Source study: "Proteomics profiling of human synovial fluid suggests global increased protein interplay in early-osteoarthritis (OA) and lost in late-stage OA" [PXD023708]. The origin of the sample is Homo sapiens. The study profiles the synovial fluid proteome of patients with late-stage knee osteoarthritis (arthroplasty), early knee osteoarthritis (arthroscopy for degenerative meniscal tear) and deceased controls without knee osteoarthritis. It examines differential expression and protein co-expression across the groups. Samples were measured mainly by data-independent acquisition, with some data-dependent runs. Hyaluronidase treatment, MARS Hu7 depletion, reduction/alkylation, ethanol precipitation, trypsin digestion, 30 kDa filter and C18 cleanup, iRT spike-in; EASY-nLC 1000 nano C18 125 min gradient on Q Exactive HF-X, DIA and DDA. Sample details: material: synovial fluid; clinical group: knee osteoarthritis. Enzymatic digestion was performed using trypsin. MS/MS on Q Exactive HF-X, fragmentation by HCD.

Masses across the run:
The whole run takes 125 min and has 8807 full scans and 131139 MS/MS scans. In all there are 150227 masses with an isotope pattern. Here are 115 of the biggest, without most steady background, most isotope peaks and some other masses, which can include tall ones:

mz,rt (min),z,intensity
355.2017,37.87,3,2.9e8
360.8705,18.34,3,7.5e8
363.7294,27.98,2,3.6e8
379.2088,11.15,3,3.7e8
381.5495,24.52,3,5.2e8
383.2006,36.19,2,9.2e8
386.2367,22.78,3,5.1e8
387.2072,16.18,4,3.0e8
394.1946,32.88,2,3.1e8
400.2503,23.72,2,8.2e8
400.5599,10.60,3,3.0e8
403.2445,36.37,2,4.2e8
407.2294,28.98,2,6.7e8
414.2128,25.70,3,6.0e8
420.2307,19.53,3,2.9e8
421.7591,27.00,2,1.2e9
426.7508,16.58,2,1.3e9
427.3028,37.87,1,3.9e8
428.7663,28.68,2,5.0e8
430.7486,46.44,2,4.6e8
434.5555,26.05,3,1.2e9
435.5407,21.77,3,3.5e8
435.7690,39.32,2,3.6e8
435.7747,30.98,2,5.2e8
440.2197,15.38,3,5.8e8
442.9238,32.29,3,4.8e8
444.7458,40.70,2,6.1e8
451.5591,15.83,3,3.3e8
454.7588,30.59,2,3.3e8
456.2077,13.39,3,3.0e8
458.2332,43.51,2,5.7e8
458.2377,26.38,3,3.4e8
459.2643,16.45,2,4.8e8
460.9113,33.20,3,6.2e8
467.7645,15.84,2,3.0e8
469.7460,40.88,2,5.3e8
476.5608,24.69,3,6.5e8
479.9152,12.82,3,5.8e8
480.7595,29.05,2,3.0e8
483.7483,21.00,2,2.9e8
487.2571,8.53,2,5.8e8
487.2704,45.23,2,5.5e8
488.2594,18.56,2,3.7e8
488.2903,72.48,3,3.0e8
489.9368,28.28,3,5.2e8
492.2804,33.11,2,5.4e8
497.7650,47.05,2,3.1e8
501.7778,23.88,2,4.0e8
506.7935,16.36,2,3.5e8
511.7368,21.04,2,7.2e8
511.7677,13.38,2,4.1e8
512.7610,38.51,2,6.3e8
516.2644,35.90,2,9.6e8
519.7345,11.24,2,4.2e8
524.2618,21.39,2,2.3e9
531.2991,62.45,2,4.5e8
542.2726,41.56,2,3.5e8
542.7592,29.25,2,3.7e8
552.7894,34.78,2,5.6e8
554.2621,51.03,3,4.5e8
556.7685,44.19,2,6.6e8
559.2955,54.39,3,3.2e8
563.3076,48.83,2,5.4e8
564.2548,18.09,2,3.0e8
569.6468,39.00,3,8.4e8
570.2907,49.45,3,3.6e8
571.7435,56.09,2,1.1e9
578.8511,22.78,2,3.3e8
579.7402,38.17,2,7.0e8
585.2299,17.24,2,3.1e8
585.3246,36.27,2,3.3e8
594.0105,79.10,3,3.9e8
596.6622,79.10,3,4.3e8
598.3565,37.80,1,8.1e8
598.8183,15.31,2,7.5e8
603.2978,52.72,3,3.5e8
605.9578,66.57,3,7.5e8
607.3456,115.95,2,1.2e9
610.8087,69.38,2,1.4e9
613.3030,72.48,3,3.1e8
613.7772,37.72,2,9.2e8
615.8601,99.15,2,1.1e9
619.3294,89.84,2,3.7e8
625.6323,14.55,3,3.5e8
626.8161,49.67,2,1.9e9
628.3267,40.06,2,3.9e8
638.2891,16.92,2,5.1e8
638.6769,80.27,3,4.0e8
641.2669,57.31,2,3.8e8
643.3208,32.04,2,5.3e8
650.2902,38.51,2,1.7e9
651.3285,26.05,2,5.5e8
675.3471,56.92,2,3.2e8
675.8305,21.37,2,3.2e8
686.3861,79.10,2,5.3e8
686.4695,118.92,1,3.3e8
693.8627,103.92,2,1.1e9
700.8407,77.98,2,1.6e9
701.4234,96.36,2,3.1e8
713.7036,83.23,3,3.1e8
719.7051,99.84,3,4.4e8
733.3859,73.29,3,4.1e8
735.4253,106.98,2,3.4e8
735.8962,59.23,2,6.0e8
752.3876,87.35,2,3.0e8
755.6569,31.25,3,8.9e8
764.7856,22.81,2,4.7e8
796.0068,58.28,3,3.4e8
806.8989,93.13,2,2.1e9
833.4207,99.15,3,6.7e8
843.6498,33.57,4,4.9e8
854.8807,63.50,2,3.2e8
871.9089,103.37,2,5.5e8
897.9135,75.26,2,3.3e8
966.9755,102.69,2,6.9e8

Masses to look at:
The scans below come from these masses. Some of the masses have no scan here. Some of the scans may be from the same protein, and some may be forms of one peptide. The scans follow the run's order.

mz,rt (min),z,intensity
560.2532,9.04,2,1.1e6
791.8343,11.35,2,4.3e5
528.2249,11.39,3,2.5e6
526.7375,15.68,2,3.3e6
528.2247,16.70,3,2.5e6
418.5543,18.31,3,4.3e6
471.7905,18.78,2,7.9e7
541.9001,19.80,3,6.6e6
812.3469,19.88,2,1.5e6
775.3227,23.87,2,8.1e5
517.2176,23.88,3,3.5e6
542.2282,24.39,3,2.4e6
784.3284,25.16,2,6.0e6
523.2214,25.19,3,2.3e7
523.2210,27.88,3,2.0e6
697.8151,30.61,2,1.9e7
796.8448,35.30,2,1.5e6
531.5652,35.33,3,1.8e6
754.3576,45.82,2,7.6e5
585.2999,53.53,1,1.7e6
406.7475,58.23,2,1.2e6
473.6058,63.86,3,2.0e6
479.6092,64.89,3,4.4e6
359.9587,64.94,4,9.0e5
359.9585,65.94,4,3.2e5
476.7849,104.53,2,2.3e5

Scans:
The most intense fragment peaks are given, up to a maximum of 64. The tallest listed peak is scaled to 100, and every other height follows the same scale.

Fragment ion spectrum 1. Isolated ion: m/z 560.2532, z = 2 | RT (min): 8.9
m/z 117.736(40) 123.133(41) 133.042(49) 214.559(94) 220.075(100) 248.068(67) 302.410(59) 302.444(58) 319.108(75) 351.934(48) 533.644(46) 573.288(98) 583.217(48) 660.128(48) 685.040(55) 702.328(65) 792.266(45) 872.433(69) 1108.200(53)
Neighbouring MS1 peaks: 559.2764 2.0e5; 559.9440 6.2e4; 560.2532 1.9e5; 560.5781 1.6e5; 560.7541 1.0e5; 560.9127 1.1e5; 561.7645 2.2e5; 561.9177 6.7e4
Peak identities: a2 (220.075), y5 (573.288), b3 (319.108), y8 (872.433), b2 (248.068), y6 (702.328), a1 (133.042)
Top hit: C(cam)SAVEPEAEK
Reliability: moderate, 80%
Could also be: other (very weak, 20%)
Source protein: Histidine-rich glycoprotein (HRG, P04196), if the peptide is right

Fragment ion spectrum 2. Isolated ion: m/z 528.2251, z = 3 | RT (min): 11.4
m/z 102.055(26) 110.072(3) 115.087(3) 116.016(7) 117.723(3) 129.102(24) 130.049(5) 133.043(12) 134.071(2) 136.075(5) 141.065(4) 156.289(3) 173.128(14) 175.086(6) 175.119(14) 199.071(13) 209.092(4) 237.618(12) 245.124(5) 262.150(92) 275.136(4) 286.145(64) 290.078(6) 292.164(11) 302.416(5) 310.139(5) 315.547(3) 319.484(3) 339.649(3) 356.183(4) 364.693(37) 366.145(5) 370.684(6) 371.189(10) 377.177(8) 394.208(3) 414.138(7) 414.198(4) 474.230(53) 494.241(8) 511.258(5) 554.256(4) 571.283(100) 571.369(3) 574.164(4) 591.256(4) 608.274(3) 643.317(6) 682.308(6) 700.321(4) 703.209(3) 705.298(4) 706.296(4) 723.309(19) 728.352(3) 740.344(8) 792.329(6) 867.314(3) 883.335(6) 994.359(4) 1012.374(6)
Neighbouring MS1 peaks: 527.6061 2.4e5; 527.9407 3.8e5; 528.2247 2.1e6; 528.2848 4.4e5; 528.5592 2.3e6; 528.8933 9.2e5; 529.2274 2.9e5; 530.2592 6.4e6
Peak identities: y5 (571.283), y2 (262.150), y5^2+ (286.145), y4 (474.230), imm E (102.055), b5 (723.309), y1 (175.119), imm C(cam) (133.043), y4^2+ (237.618), b2 (292.164), b3 (494.241), y3 (377.177), b7 (1012.374), y6-H2O (682.308), b6 (883.335), int(C(cam)E) (290.078), int(YW(ox)) (366.145), imm Y (136.075), int(PPD) (310.139), y2-NH3 (245.124), y6 (700.321), y5-NH3 (554.256), b7-H2O (994.359), b2-NH3 (275.136), b4-NH3 (591.256), b5-H2O (705.298), b4 (608.274)
Top hit: KYW(ox)NDC(cam)EPPDSR
Reliability: strong, 90%
Source protein: Histidine-rich glycoprotein (HRG, P04196)

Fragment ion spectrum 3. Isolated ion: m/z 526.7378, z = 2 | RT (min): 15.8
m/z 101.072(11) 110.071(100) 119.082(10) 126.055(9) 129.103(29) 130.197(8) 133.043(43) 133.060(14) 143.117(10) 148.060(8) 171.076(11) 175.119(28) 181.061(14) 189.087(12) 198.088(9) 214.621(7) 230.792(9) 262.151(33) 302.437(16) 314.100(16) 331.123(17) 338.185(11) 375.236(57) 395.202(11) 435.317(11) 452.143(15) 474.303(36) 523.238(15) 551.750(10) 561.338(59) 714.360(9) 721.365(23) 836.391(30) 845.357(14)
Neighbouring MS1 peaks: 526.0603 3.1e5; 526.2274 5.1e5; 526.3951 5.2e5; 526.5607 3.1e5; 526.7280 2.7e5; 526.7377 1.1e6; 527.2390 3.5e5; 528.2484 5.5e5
Peak identities: y5 (561.338), y3 (375.236), imm C(cam) (133.043), y4 (474.303), y2 (262.151), y7 (836.391), y1 (175.119), y6 (721.365), b3-H2O (314.100), a2 (189.087)
Top hit: ESDC(cam)SVLSR
Reliability: very strong, 99%
Source protein: Histidine-rich glycoprotein (HRG, P04196)

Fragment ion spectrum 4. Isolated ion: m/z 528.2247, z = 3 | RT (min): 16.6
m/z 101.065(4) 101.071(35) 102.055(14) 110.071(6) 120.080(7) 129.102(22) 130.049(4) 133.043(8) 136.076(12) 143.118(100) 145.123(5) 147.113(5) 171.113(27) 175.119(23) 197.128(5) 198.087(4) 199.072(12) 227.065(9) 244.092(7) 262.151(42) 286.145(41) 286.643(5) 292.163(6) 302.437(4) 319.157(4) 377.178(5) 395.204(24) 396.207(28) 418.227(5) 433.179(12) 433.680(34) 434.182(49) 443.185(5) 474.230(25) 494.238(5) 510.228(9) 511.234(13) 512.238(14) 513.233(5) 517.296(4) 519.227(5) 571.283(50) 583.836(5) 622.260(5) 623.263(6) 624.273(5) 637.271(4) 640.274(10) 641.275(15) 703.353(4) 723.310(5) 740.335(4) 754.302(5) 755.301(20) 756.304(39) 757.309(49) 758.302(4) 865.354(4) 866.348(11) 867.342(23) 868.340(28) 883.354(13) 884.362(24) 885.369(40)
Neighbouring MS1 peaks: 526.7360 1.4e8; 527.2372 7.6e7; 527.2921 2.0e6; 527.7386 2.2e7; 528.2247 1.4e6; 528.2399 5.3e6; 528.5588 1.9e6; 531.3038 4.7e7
The same precursor as scan 2, but 5 min later. Recurring here: that scan's b3, b5, y1, y2, y3, y4, y5 and y5^2+.
Peak identities: y5 (571.283), y2 (262.151), y5^2+ (286.145), y4 (474.230), y1 (175.119), imm E (102.055), imm Y (136.076), imm C(cam) (133.043), b2 (292.163), y3 (377.178), b5 (723.310), b3 (494.238)
Top hit: KYW(ox)NDC(cam)EPPDSR
Reliability: moderate, 75%
Could also be: other (very weak, 25%)
Source protein: Histidine-rich glycoprotein (HRG, P04196), if the peptide is right

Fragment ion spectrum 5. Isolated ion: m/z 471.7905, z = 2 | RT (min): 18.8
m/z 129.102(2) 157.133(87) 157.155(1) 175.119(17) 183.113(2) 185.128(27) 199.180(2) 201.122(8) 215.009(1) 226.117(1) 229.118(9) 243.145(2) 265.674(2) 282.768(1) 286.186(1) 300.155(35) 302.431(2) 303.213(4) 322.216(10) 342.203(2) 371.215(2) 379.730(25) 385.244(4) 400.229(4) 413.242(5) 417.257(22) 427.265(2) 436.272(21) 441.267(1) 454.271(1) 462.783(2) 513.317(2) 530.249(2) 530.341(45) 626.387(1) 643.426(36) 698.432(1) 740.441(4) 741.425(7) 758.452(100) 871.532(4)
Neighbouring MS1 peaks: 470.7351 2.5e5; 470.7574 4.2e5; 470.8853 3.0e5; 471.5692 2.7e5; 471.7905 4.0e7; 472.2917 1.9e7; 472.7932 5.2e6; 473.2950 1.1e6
Peak identities: y6 (758.452), a2 (157.133), y4 (530.341), y5 (643.426), b3 (300.155), b2 (185.128), y6^2+ (379.730), y3 (417.257), y7^2+ (436.272), y1 (175.119), y5^2+ (322.216), int(LD) (229.118), int(LD-CO) (201.122), y6-NH3 (741.425), b4 (413.242), a4 (385.244), y3-NH3 (400.229), y2 (303.213), y7 (871.532), y6-H2O (740.441), y4-NH3 (513.317), y6-NH3^2+ (371.215), int(LDL) (342.203), y7-H2O^2+ (427.265), int(NK) (243.145), p-H2O^2+ (462.783), y4^2+ (265.674), y2-NH3 (286.186)
Top hit: ALDLINKR
Reliability: very strong, 99%
Source protein: Histidine-rich glycoprotein (HRG, P04196)

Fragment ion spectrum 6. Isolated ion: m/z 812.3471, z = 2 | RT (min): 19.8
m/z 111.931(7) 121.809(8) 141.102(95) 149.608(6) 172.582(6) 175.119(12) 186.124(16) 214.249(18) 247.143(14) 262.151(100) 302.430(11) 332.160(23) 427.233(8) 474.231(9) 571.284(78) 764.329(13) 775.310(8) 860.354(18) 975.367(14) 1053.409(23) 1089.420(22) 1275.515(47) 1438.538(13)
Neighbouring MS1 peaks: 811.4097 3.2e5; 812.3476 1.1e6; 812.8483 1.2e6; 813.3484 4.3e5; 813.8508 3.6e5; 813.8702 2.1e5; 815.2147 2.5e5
Compared with scan 2, the neutral mass is about 41.03 Da heavier. Shared peaks include that scan's y1, y2, y4 and y5. Moved by the same mass: scan 2's b5 to 764.329, b7 to 1053.409.
Peak identities: y2 (262.151), y5 (571.284), y10 (1275.515), b2-NH3 (332.160), b7 (1053.409), y9 (1089.420), y7 (860.354), y8 (975.367), b5 (764.329), y1 (175.119), y4 (474.231)
Top hit: K(cam)YWNDC(cam)EPPDSR
Reliability: moderate, 70%
Could also be: (cam)-KYWNDC(cam)EPPDSR (very weak, 20%)
Source protein: Histidine-rich glycoprotein (HRG, P04196)

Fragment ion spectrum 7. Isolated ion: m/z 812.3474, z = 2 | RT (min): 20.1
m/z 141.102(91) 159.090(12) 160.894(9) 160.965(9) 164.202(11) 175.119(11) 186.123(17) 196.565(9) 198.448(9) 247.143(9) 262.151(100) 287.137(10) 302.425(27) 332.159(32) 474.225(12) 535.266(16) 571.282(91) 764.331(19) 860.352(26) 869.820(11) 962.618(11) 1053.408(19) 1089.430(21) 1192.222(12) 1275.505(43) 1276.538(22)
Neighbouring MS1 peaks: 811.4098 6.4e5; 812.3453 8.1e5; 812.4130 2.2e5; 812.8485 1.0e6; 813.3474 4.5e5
Compared with scan 2, this peptide measures about 41.03 Da heavier. Shared peaks include scan 2's y1, y2, y4 and y5. Moved by the same mass: scan 2's b3 to 535.266, b5 to 764.331, b7 to 1053.408.
Peak identities: y2 (262.151), y5 (571.282), y10 (1275.505), b2-NH3 (332.159), y7 (860.352), y9 (1089.430), b7 (1053.408), b5 (764.331), b3 (535.266), imm W (159.090), y4 (474.225), y1 (175.119)
Top hit: K(cam)YWNDC(cam)EPPDSR
Reliability: moderate, 75%
Could also be: (cam)-KYWNDC(cam)EPPDSR (very weak, 15%)
Source protein: Histidine-rich glycoprotein (HRG, P04196)

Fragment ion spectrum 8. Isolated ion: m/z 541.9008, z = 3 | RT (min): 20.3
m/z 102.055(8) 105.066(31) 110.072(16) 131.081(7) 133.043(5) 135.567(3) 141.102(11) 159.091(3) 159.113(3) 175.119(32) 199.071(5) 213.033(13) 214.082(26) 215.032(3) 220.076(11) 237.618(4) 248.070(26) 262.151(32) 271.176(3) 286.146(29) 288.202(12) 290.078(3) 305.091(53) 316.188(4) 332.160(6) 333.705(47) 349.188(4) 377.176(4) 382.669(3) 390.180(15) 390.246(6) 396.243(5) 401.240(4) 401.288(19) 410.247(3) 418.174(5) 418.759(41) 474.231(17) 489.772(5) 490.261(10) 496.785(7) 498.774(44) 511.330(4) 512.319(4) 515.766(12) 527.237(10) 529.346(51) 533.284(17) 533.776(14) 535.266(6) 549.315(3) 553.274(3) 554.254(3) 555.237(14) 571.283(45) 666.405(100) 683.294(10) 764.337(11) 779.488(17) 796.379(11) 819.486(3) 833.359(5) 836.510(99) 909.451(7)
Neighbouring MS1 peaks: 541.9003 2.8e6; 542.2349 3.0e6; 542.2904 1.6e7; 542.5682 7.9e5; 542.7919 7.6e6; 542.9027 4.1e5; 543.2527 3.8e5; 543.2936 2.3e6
Compared with scan 2, the neutral mass is about 41.03 Da heavier. The peaks in common include that scan's y1, y2, y3, y4, y4^2+, y5 and y5^2+. Shifted by that mass: that scan's b3 to 535.266, b5 to 764.337.
Peak identities: y5 (571.283), y2 (262.151), y1 (175.119), y5^2+ (286.146), y4 (474.231), b5 (764.337), y6-NH3 (683.294), imm E (102.055), b2-NH3 (332.160), b3 (535.266), imm C(cam) (133.043), b2 (349.188), y4^2+ (237.618), y3 (377.176), y5-H2O (553.274), imm W (159.091), y5-NH3 (554.254), b5^2+ (382.669)
Top hit: K(cam)YWNDC(cam)EPPDSR
Reliability: moderate, 70%
Could also be: other (very weak, 30%)
Source protein: Histidine-rich glycoprotein (HRG, P04196), if the peptide is right

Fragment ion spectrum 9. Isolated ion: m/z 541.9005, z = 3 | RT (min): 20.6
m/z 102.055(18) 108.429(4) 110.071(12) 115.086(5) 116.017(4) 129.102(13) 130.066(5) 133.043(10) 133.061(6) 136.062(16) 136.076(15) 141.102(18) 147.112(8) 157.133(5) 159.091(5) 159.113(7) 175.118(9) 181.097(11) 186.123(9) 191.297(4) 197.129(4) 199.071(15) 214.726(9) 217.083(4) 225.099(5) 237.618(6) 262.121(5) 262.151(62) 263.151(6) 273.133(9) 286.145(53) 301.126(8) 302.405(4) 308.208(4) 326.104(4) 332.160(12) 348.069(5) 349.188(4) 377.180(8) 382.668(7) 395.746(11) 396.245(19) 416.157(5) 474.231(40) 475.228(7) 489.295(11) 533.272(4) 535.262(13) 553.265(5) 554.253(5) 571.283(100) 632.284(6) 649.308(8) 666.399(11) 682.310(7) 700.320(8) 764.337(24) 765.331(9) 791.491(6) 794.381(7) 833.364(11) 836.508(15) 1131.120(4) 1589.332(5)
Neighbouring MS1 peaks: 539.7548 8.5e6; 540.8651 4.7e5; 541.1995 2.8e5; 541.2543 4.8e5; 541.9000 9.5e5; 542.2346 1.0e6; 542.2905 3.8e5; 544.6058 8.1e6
Compared with scan 2, the neutral mass is about 41.03 Da heavier. Shared peaks include that scan's y1, y2, y3, y4, y4^2+, y5, y5^2+ and y6. Moved by the same mass: that scan's b3 to 535.262, b4 to 649.308, b5 to 764.337.
Peak identities: y5 (571.283), y2 (262.151), y5^2+ (286.145), y4 (474.231), b5 (764.337), imm E (102.055), imm Y (136.076), b3 (535.262), b2-NH3 (332.160), imm C(cam) (133.043), int(WN-CO) (273.133), y1 (175.118), y3 (377.180), int(WN) (301.126), b4 (649.308), y6 (700.320), b5^2+ (382.668), y6-H2O (682.310), b4-NH3 (632.284), y4^2+ (237.618), y5-H2O (553.265), int(WND) (416.157), imm W (159.091), y5-NH3 (554.253), b2 (349.188)
Top hit: K(cam)YWNDC(cam)EPPDSR
Reliability: weak, 50%
Could also be: (cam)-KYWNDC(cam)EPPDSR (very weak, 35%)
Source protein: Histidine-rich glycoprotein (HRG, P04196)

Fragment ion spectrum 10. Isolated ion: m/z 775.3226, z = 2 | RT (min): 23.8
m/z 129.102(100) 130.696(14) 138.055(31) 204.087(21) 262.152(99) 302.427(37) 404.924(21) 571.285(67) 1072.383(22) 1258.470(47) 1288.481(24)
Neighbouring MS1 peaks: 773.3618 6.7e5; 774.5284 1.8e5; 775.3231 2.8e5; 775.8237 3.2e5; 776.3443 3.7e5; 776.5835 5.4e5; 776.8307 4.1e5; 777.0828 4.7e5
Peak identities: y2 (262.152), y5 (571.285), y10 (1258.470), b10 (1288.481), y9 (1072.383)
Top hit: KYWN(-nh3)DC(cam)EPPDSR
Reliability: weak, 40%
Could also be: other (weak, 60%)
Source protein: Histidine-rich glycoprotein (HRG, P04196), if the peptide is right

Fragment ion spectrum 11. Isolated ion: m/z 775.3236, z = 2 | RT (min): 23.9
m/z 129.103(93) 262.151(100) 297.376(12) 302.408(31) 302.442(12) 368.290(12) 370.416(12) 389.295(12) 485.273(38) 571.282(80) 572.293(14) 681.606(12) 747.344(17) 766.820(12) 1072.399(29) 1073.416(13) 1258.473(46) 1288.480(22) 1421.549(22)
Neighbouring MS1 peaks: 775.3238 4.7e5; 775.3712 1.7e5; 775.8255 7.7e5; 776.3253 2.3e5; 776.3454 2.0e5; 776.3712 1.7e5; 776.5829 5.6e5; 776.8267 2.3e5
Peak identities: y2 (262.151), y5 (571.282), y10 (1258.473), y9 (1072.399), b10 (1288.480), y11 (1421.549)
Top hit: KYWN(-nh3)DC(cam)EPPDSR
Reliability: weak, 40%
Could also be: other (weak, 60%)
Source protein: Histidine-rich glycoprotein (HRG, P04196), if the peptide is right

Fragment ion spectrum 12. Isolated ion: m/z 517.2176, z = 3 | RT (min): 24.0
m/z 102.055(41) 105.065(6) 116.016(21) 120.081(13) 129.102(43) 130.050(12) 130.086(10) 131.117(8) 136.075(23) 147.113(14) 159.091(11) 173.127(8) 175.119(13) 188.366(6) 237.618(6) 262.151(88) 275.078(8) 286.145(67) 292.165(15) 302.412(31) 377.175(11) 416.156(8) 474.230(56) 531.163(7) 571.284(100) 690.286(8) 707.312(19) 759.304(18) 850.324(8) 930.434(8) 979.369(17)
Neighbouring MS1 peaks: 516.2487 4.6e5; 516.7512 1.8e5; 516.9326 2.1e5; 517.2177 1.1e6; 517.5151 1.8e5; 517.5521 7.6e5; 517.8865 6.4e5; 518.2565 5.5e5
Relative to scan 2, this peptide measures about 33.02 Da lighter. The peaks in common include scan 2's b2, y1, y2, y3, y4, y4^2+, y5 and y5^2+. Shifted by that mass: scan 2's b5 to 690.286, b6 to 850.324, b7 to 979.369.
Peak identities: y5 (571.284), y2 (262.151), y5^2+ (286.145), y4 (474.230), imm E (102.055), imm Y (136.075), b7 (979.369), b2 (292.165), y1 (175.119), y3 (377.175), imm W (159.091), b6 (850.324), b5 (690.286), y4^2+ (237.618)
Top hit: KYWN(-nh3)DC(cam)EPPDSR
Reliability: moderate, 70%
Could also be: other (very weak, 30%)
Source protein: Histidine-rich glycoprotein (HRG, P04196), if the peptide is right

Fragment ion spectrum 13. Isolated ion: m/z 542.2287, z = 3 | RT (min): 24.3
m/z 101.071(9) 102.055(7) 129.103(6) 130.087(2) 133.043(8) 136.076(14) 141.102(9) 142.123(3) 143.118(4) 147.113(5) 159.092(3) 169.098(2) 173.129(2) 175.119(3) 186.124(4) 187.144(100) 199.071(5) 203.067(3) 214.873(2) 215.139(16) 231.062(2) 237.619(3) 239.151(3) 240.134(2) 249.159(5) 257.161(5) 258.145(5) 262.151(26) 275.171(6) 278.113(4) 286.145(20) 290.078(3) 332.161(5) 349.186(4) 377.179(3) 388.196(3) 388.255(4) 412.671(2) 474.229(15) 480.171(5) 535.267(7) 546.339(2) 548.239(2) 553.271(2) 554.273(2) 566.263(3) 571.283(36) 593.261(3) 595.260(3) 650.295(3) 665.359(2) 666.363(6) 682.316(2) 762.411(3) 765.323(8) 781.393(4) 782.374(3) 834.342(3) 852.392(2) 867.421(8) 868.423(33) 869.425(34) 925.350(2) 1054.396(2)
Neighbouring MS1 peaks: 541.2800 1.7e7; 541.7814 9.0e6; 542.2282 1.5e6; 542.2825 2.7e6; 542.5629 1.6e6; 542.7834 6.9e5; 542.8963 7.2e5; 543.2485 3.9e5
Against scan 2, the neutral mass is about 42.01 Da heavier. Shared peaks include scan 2's y1, y2, y3, y4, y4^2+, y5 and y5^2+. Shifted by that mass: that scan's b4 to 650.295, b5 to 765.323, b6 to 925.350, b7 to 1054.396.
Peak identities: y5 (571.283), y2 (262.151), y5^2+ (286.145), y4 (474.229), imm Y (136.076), b5 (765.323), imm C(cam) (133.043), imm E (102.055), b2-H2O (332.161), b4 (650.295), y4^2+ (237.619), y3 (377.179), y1 (175.119), imm W (159.092), y6-H2O (682.316), b6 (925.350), b7 (1054.396), y5-H2O (553.271)
Top hit: K(cm)YWNDC(cam)EPPDSR
Reliability: weak, 60%
Could also be: other (weak, 40%)
Source protein: Histidine-rich glycoprotein (HRG, P04196), if the peptide is right

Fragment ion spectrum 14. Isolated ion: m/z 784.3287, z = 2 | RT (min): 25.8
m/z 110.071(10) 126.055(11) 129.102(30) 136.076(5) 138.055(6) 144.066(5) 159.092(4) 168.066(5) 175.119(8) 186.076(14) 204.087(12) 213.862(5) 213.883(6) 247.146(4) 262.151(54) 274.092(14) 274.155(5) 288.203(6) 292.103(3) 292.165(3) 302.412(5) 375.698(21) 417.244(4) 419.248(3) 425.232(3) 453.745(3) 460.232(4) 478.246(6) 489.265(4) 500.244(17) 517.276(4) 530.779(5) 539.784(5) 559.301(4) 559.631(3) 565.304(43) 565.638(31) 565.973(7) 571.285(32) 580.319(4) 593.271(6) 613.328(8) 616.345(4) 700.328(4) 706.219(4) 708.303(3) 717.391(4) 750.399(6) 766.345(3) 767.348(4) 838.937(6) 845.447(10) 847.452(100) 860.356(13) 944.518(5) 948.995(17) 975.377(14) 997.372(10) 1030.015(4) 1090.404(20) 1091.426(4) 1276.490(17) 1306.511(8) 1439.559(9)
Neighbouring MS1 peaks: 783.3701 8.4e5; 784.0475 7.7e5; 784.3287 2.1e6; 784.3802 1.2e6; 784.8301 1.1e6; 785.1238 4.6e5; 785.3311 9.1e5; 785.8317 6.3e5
Against scan 2, this peptide measures about 15.01 Da lighter. Shared peaks include scan 2's b2, y1, y2, y5 and y6. Shifted by that mass: that scan's b4 to 593.271, b5 to 708.303, b7 to 997.372.
Peak identities: y2 (262.151), y5 (571.285), y9 (1090.404), y10 (1276.490), y8 (975.377), y7 (860.356), b7 (997.372), y11 (1439.559), y1 (175.119), b10 (1306.511), b3 (478.246), b4 (593.271), imm Y (136.076), b2-H2O (274.155), imm W (159.092), y6 (700.328), b3-H2O (460.232), b5 (708.303), b2 (292.165)
Top hit: KYWN(deam)DC(cam)EPPDSR
Reliability: very strong, 99%
Source protein: Histidine-rich glycoprotein (HRG, P04196)

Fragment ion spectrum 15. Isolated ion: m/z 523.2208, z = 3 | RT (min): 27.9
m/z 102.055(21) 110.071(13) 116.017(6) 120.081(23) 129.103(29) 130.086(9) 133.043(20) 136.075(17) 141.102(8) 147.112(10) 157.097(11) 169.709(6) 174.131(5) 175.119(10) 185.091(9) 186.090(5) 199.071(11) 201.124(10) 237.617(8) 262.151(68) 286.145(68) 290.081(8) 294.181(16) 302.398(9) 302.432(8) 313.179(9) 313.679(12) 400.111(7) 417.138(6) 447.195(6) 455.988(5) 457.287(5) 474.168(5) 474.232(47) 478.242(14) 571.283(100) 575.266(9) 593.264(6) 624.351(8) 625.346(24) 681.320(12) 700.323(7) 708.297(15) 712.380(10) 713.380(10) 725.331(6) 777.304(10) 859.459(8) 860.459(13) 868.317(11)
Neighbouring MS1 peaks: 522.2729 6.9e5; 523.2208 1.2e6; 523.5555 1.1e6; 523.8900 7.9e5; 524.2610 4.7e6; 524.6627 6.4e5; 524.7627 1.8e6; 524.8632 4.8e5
The same neutral mass as scan 14, at another charge, but 2 min later. Shared peaks include scan 14's b3, b4, b5, y1, y2, y5 and y6.
Peak identities: y5 (571.283), y2 (262.151), y5^2+ (286.145), y4 (474.232), imm E (102.055), imm C(cam) (133.043), imm Y (136.075), b5 (708.297), b3 (478.242), b6 (868.317), y1 (175.119), b4-H2O (575.266), int(C(cam)E) (290.081), y4^2+ (237.617), y6 (700.323), int(WN(deam)D) (417.138), b4 (593.264)
Top hit: KYWN(deam)DC(cam)EPPDSR
Reliability: very strong, 98%
Source protein: Histidine-rich glycoprotein (HRG, P04196)

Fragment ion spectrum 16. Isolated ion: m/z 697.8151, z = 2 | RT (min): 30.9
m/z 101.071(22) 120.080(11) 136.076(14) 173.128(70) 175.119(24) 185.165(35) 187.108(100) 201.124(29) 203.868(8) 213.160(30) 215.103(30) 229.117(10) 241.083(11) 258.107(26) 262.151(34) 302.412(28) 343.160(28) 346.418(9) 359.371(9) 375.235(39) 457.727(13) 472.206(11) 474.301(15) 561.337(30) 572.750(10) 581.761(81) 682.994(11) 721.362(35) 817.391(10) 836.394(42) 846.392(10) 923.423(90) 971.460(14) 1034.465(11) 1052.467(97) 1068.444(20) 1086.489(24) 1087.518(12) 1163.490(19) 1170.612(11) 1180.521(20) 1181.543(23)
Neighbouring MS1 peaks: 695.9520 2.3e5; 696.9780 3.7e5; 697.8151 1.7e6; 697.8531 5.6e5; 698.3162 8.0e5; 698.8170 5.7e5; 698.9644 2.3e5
Relative to scan 3, this peptide measures about 342.15 Da heavier. Recurring here: scan 3's y1, y2, y3, y4, y5, y6 and y7.
Peak identities: a2 (187.108), y9 (1052.467), y8 (923.423), y10-H2O^2+ (581.761), int(LS-CO) (173.128), y7 (836.394), y3 (375.235), y6 (721.362), int(VL-CO) (185.165), y2 (262.151), b2 (215.103), int(VL) (213.160), y5 (561.337), int(LS) (201.124), b3 (343.160), int(QE) (258.107), y1 (175.119), imm Q (101.071), y10 (1180.521), y10-NH3 (1163.490), y4 (474.301), b4 (472.206), y9-H2O (1034.465)
Top hit: DVQESDC(cam)SVLSR
Reliability: very strong, 99%
Source protein: Histidine-rich glycoprotein (HRG, P04196)

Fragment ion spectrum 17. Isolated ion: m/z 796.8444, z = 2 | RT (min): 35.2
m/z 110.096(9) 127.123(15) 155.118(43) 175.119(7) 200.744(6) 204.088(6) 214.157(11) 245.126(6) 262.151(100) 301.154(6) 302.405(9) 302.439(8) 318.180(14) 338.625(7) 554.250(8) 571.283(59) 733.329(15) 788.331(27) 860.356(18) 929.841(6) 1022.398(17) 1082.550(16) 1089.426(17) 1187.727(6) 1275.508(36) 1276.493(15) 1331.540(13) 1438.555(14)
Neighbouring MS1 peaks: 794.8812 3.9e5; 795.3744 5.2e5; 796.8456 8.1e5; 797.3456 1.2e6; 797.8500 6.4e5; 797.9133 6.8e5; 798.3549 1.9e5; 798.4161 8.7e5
Compared with scan 2, this peptide measures about 10.02 Da heavier. The peaks in common include scan 2's y1, y2 and y5. Moved by the same mass: that scan's b5 to 733.329, b7 to 1022.398.
Peak identities: y2 (262.151), y5 (571.283), b1 (155.118), y10 (1275.508), p-NH3^2+ (788.331), y7 (860.356), y9 (1089.426), b7 (1022.398), b5 (733.329), a1 (127.123), b2 (318.180), y11 (1438.555), b10 (1331.540), y5-NH3 (554.250), y1 (175.119), b2-NH3 (301.154), y2-NH3 (245.126)
Top hit: (+26)-KYWNDC(cam)EPPDSR
Reliability: strong, 90%
Source protein: Histidine-rich glycoprotein (HRG, P04196)

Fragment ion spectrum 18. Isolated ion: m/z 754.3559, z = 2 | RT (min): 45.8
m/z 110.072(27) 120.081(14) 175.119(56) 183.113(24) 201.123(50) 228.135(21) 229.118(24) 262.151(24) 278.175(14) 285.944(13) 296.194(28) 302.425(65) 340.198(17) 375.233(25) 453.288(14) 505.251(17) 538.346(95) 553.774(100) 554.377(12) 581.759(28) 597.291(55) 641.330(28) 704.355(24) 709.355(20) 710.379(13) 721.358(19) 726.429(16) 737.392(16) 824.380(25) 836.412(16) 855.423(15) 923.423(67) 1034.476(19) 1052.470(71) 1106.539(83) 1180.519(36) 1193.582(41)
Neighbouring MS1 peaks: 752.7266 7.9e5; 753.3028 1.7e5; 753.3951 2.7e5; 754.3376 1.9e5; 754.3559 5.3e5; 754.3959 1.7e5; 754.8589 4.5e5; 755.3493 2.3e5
Relative to scan 16, this peptide measures about 113.08 Da heavier. Shared peaks include scan 16's y1, y2, y3, y6, y8, y9 and y10.
Peak identities: y9 (1052.470), y8 (923.423), y1 (175.119), a2 (201.123), y10 (1180.519), y10-H2O^2+ (581.759), y3 (375.233), y2 (262.151), b2 (229.118), y6 (721.358), y9-H2O (1034.476)
Top hit: LDVQESDC(cam)SVLSR
Reliability: very strong, 99%
Source protein: Histidine-rich glycoprotein (HRG, P04196)

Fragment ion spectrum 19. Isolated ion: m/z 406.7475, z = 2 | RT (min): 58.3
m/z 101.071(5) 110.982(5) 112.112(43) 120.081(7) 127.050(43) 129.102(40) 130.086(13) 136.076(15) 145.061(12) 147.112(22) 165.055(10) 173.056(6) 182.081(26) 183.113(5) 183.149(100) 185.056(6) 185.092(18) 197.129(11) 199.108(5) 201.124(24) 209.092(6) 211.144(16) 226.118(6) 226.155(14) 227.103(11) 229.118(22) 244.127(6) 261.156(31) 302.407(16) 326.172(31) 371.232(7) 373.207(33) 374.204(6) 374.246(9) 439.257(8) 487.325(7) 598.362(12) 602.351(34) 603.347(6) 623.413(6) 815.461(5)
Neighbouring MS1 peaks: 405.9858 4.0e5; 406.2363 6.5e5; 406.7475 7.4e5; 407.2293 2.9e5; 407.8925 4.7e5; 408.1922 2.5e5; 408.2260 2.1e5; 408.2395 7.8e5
Peak identities: a2 (183.149), y1-H2O (129.102), y5 (602.351), y2 (261.156), b3 (326.172), y1 (147.112), b2 (211.144), y1-NH3 (130.086), b4 (439.257), y4 (487.325), y2-NH3 (244.127)
Top hit: (+26)-ALDLINK
Reliability: strong, 85%
Could also be: other (very weak, 15%)
Source protein: Histidine-rich glycoprotein (HRG, P04196)

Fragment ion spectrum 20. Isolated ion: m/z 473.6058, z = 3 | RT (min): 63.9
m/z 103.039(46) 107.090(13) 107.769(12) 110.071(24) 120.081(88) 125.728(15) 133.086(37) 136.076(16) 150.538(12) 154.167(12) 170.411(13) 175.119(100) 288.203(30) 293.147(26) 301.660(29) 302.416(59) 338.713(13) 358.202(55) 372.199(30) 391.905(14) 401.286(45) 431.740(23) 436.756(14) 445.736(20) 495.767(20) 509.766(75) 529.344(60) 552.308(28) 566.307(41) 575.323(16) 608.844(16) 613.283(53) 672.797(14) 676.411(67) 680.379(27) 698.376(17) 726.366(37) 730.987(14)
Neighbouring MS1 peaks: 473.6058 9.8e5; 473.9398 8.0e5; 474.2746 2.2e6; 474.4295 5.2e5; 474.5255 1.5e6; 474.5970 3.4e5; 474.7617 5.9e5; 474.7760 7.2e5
Peak identities: y1 (175.119), imm F (120.081), b8^2+ (509.766), y5 (676.411), y4 (529.344), b5-NH3 (613.283), y3 (401.286), b9^2+ (566.307), b6-NH3 (726.366), b6^2+ (372.199), y2 (288.203), b7^2+ (445.736), imm Y (136.076), y5^2+ (338.713)
Top hit: RRD(-h2o)GYLFQLLR
Reliability: strong, 85%
Could also be: other (very weak, 15%)
Source protein: Histidine-rich glycoprotein (HRG, P04196)

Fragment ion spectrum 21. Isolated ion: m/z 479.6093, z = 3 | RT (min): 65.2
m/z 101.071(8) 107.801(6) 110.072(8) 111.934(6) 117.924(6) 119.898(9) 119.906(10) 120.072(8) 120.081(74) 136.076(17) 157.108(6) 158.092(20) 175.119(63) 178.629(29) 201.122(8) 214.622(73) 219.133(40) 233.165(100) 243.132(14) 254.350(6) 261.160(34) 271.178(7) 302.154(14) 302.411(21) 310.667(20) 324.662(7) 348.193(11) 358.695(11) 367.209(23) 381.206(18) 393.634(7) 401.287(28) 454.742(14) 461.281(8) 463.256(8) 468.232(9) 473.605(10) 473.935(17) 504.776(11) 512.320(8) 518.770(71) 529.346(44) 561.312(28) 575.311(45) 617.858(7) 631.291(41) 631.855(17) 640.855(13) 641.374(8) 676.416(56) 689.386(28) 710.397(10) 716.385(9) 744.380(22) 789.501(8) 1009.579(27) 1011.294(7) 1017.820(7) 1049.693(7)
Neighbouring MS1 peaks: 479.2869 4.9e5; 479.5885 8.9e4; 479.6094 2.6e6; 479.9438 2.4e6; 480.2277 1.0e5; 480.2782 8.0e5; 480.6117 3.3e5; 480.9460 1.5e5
Compared with scan 20, this peptide measures about 18.01 Da heavier. Recurring here: scan 20's y1, y3, y4 and y5. Moved by the same mass, divided by the ion's charge: that scan's b6^2+ to 381.206, b7^2+ to 454.742, b8^2+ to 518.770, b9^2+ to 575.311.
Peak identities: int(LF-CO) (233.165), imm F (120.081), b3^2+ (214.622), b8^2+ (518.770), y1 (175.119), y5 (676.416), b9^2+ (575.311), y4 (529.346), b5-NH3 (631.291), int(LF) (261.160), y3 (401.287), y8 (1009.579), b6-NH3 (744.380), y1-NH3 (158.092), b6^2+ (381.206), imm Y (136.076), p-NH3^3+ (473.935), b10^2+ (631.855), b4^2+ (243.132), b7^2+ (454.742), y10^2+ (640.855), p-H2O^3+ (473.605), b4-NH3 (468.232), y4-NH3 (512.320), y6 (789.501), imm Q (101.071), b5^2+ (324.662), y2-NH3 (271.178), b2^2+ (157.108)
Top hit: RRDGYLFQLLR
Reliability: very strong, 99%
Source protein: Histidine-rich glycoprotein (HRG, P04196)

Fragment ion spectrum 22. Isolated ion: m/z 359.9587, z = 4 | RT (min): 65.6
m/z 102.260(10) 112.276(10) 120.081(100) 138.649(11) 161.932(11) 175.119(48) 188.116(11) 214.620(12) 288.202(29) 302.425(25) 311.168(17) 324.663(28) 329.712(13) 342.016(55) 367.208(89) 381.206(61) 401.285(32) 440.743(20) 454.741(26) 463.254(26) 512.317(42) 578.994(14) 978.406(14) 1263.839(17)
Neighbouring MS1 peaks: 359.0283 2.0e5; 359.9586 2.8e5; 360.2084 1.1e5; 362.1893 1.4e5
Same neutral mass as scan 21, at another charge and at about the same time. Shared peaks include that scan's b3^2+, b5^2+, b6^2+, b7^2+, y1 and y3.
Peak identities: imm F (120.081), b6^2+ (381.206), y1 (175.119), y4-NH3 (512.317), y3 (401.285), y2 (288.202), b5^2+ (324.663), b7^2+ (454.741), b3^2+ (214.620)
Top hit: RRDGYLFQLLR
Reliability: very strong, 99%
Source protein: Histidine-rich glycoprotein (HRG, P04196)

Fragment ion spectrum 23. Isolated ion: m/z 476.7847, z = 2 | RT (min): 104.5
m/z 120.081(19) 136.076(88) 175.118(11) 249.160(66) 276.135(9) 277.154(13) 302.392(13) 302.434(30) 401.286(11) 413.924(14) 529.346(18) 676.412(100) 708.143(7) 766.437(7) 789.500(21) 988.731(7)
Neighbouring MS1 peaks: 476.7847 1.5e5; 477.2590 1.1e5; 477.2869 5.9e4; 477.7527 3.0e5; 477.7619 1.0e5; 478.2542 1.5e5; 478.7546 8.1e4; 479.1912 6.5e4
Compared with scan 21, this peptide measures about 484.25 Da lighter. Shared peaks include that scan's y1, y3, y4, y5 and y6.
Peak identities: y5 (676.412), imm Y (136.076), a2 (249.160), y6 (789.500), imm F (120.081), y4 (529.346), b2 (277.154), y3 (401.286), y1 (175.118), int(FQ) (276.135)
Top hit: YLFQLLR
Reliability: very strong, 99%
Source protein: Histidine-rich glycoprotein (HRG, P04196) (or a close relative)

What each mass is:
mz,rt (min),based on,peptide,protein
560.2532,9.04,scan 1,C(cam)SAVEPEAEK (uncertain),"HRG, if the peptide is right"
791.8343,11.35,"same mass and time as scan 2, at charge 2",KYW(ox)NDC(cam)EPPDSR,HRG
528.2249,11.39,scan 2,KYW(ox)NDC(cam)EPPDSR,HRG
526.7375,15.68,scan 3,ESDC(cam)SVLSR,HRG
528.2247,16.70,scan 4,KYW(ox)NDC(cam)EPPDSR (uncertain),"HRG, if the peptide is right"
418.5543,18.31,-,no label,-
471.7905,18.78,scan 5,ALDLINKR,HRG
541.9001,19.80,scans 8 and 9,K(cam)YWNDC(cam)EPPDSR (uncertain),"HRG, if the peptide is right"
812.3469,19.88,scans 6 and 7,K(cam)YWNDC(cam)EPPDSR (site uncertain),HRG
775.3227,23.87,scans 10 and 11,KYWN(-nh3)DC(cam)EPPDSR (only a guess),"HRG, if the peptide is right"
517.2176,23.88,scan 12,KYWN(-nh3)DC(cam)EPPDSR (uncertain),"HRG, if the peptide is right"
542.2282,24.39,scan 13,K(cm)YWNDC(cam)EPPDSR (uncertain),"HRG, if the peptide is right"
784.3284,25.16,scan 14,KYWN(deam)DC(cam)EPPDSR,HRG
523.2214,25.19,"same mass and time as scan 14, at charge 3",KYWN(deam)DC(cam)EPPDSR,HRG
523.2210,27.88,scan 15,KYWN(deam)DC(cam)EPPDSR,HRG
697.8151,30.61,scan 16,DVQESDC(cam)SVLSR,HRG
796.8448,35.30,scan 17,(+26)-KYWNDC(cam)EPPDSR,HRG
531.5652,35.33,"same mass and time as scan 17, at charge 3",(+26)-KYWNDC(cam)EPPDSR,HRG
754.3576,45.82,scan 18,LDVQESDC(cam)SVLSR,HRG
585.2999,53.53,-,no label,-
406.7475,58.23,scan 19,(+26)-ALDLINK,HRG
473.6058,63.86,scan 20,RRD(-h2o)GYLFQLLR,HRG
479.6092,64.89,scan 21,RRDGYLFQLLR,HRG
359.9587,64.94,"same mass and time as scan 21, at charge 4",RRDGYLFQLLR,HRG
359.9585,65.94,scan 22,RRDGYLFQLLR,HRG
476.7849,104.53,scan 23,YLFQLLR,HRG (or a close relative)

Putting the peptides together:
- Scans 2, 3, 5, 6, 7, 9, 14, 15, 16, 17, 18, 19, 20, 21, 22 and 23: 8 peptides of Histidine-rich glycoprotein (HRG, P04196). These scans cover residues 34-52 and 71-95 of its 525 residues. 1 of the peptides could also come from a close relative. Scans 1, 4, 8, 10, 11, 12 and 13 may belong here too.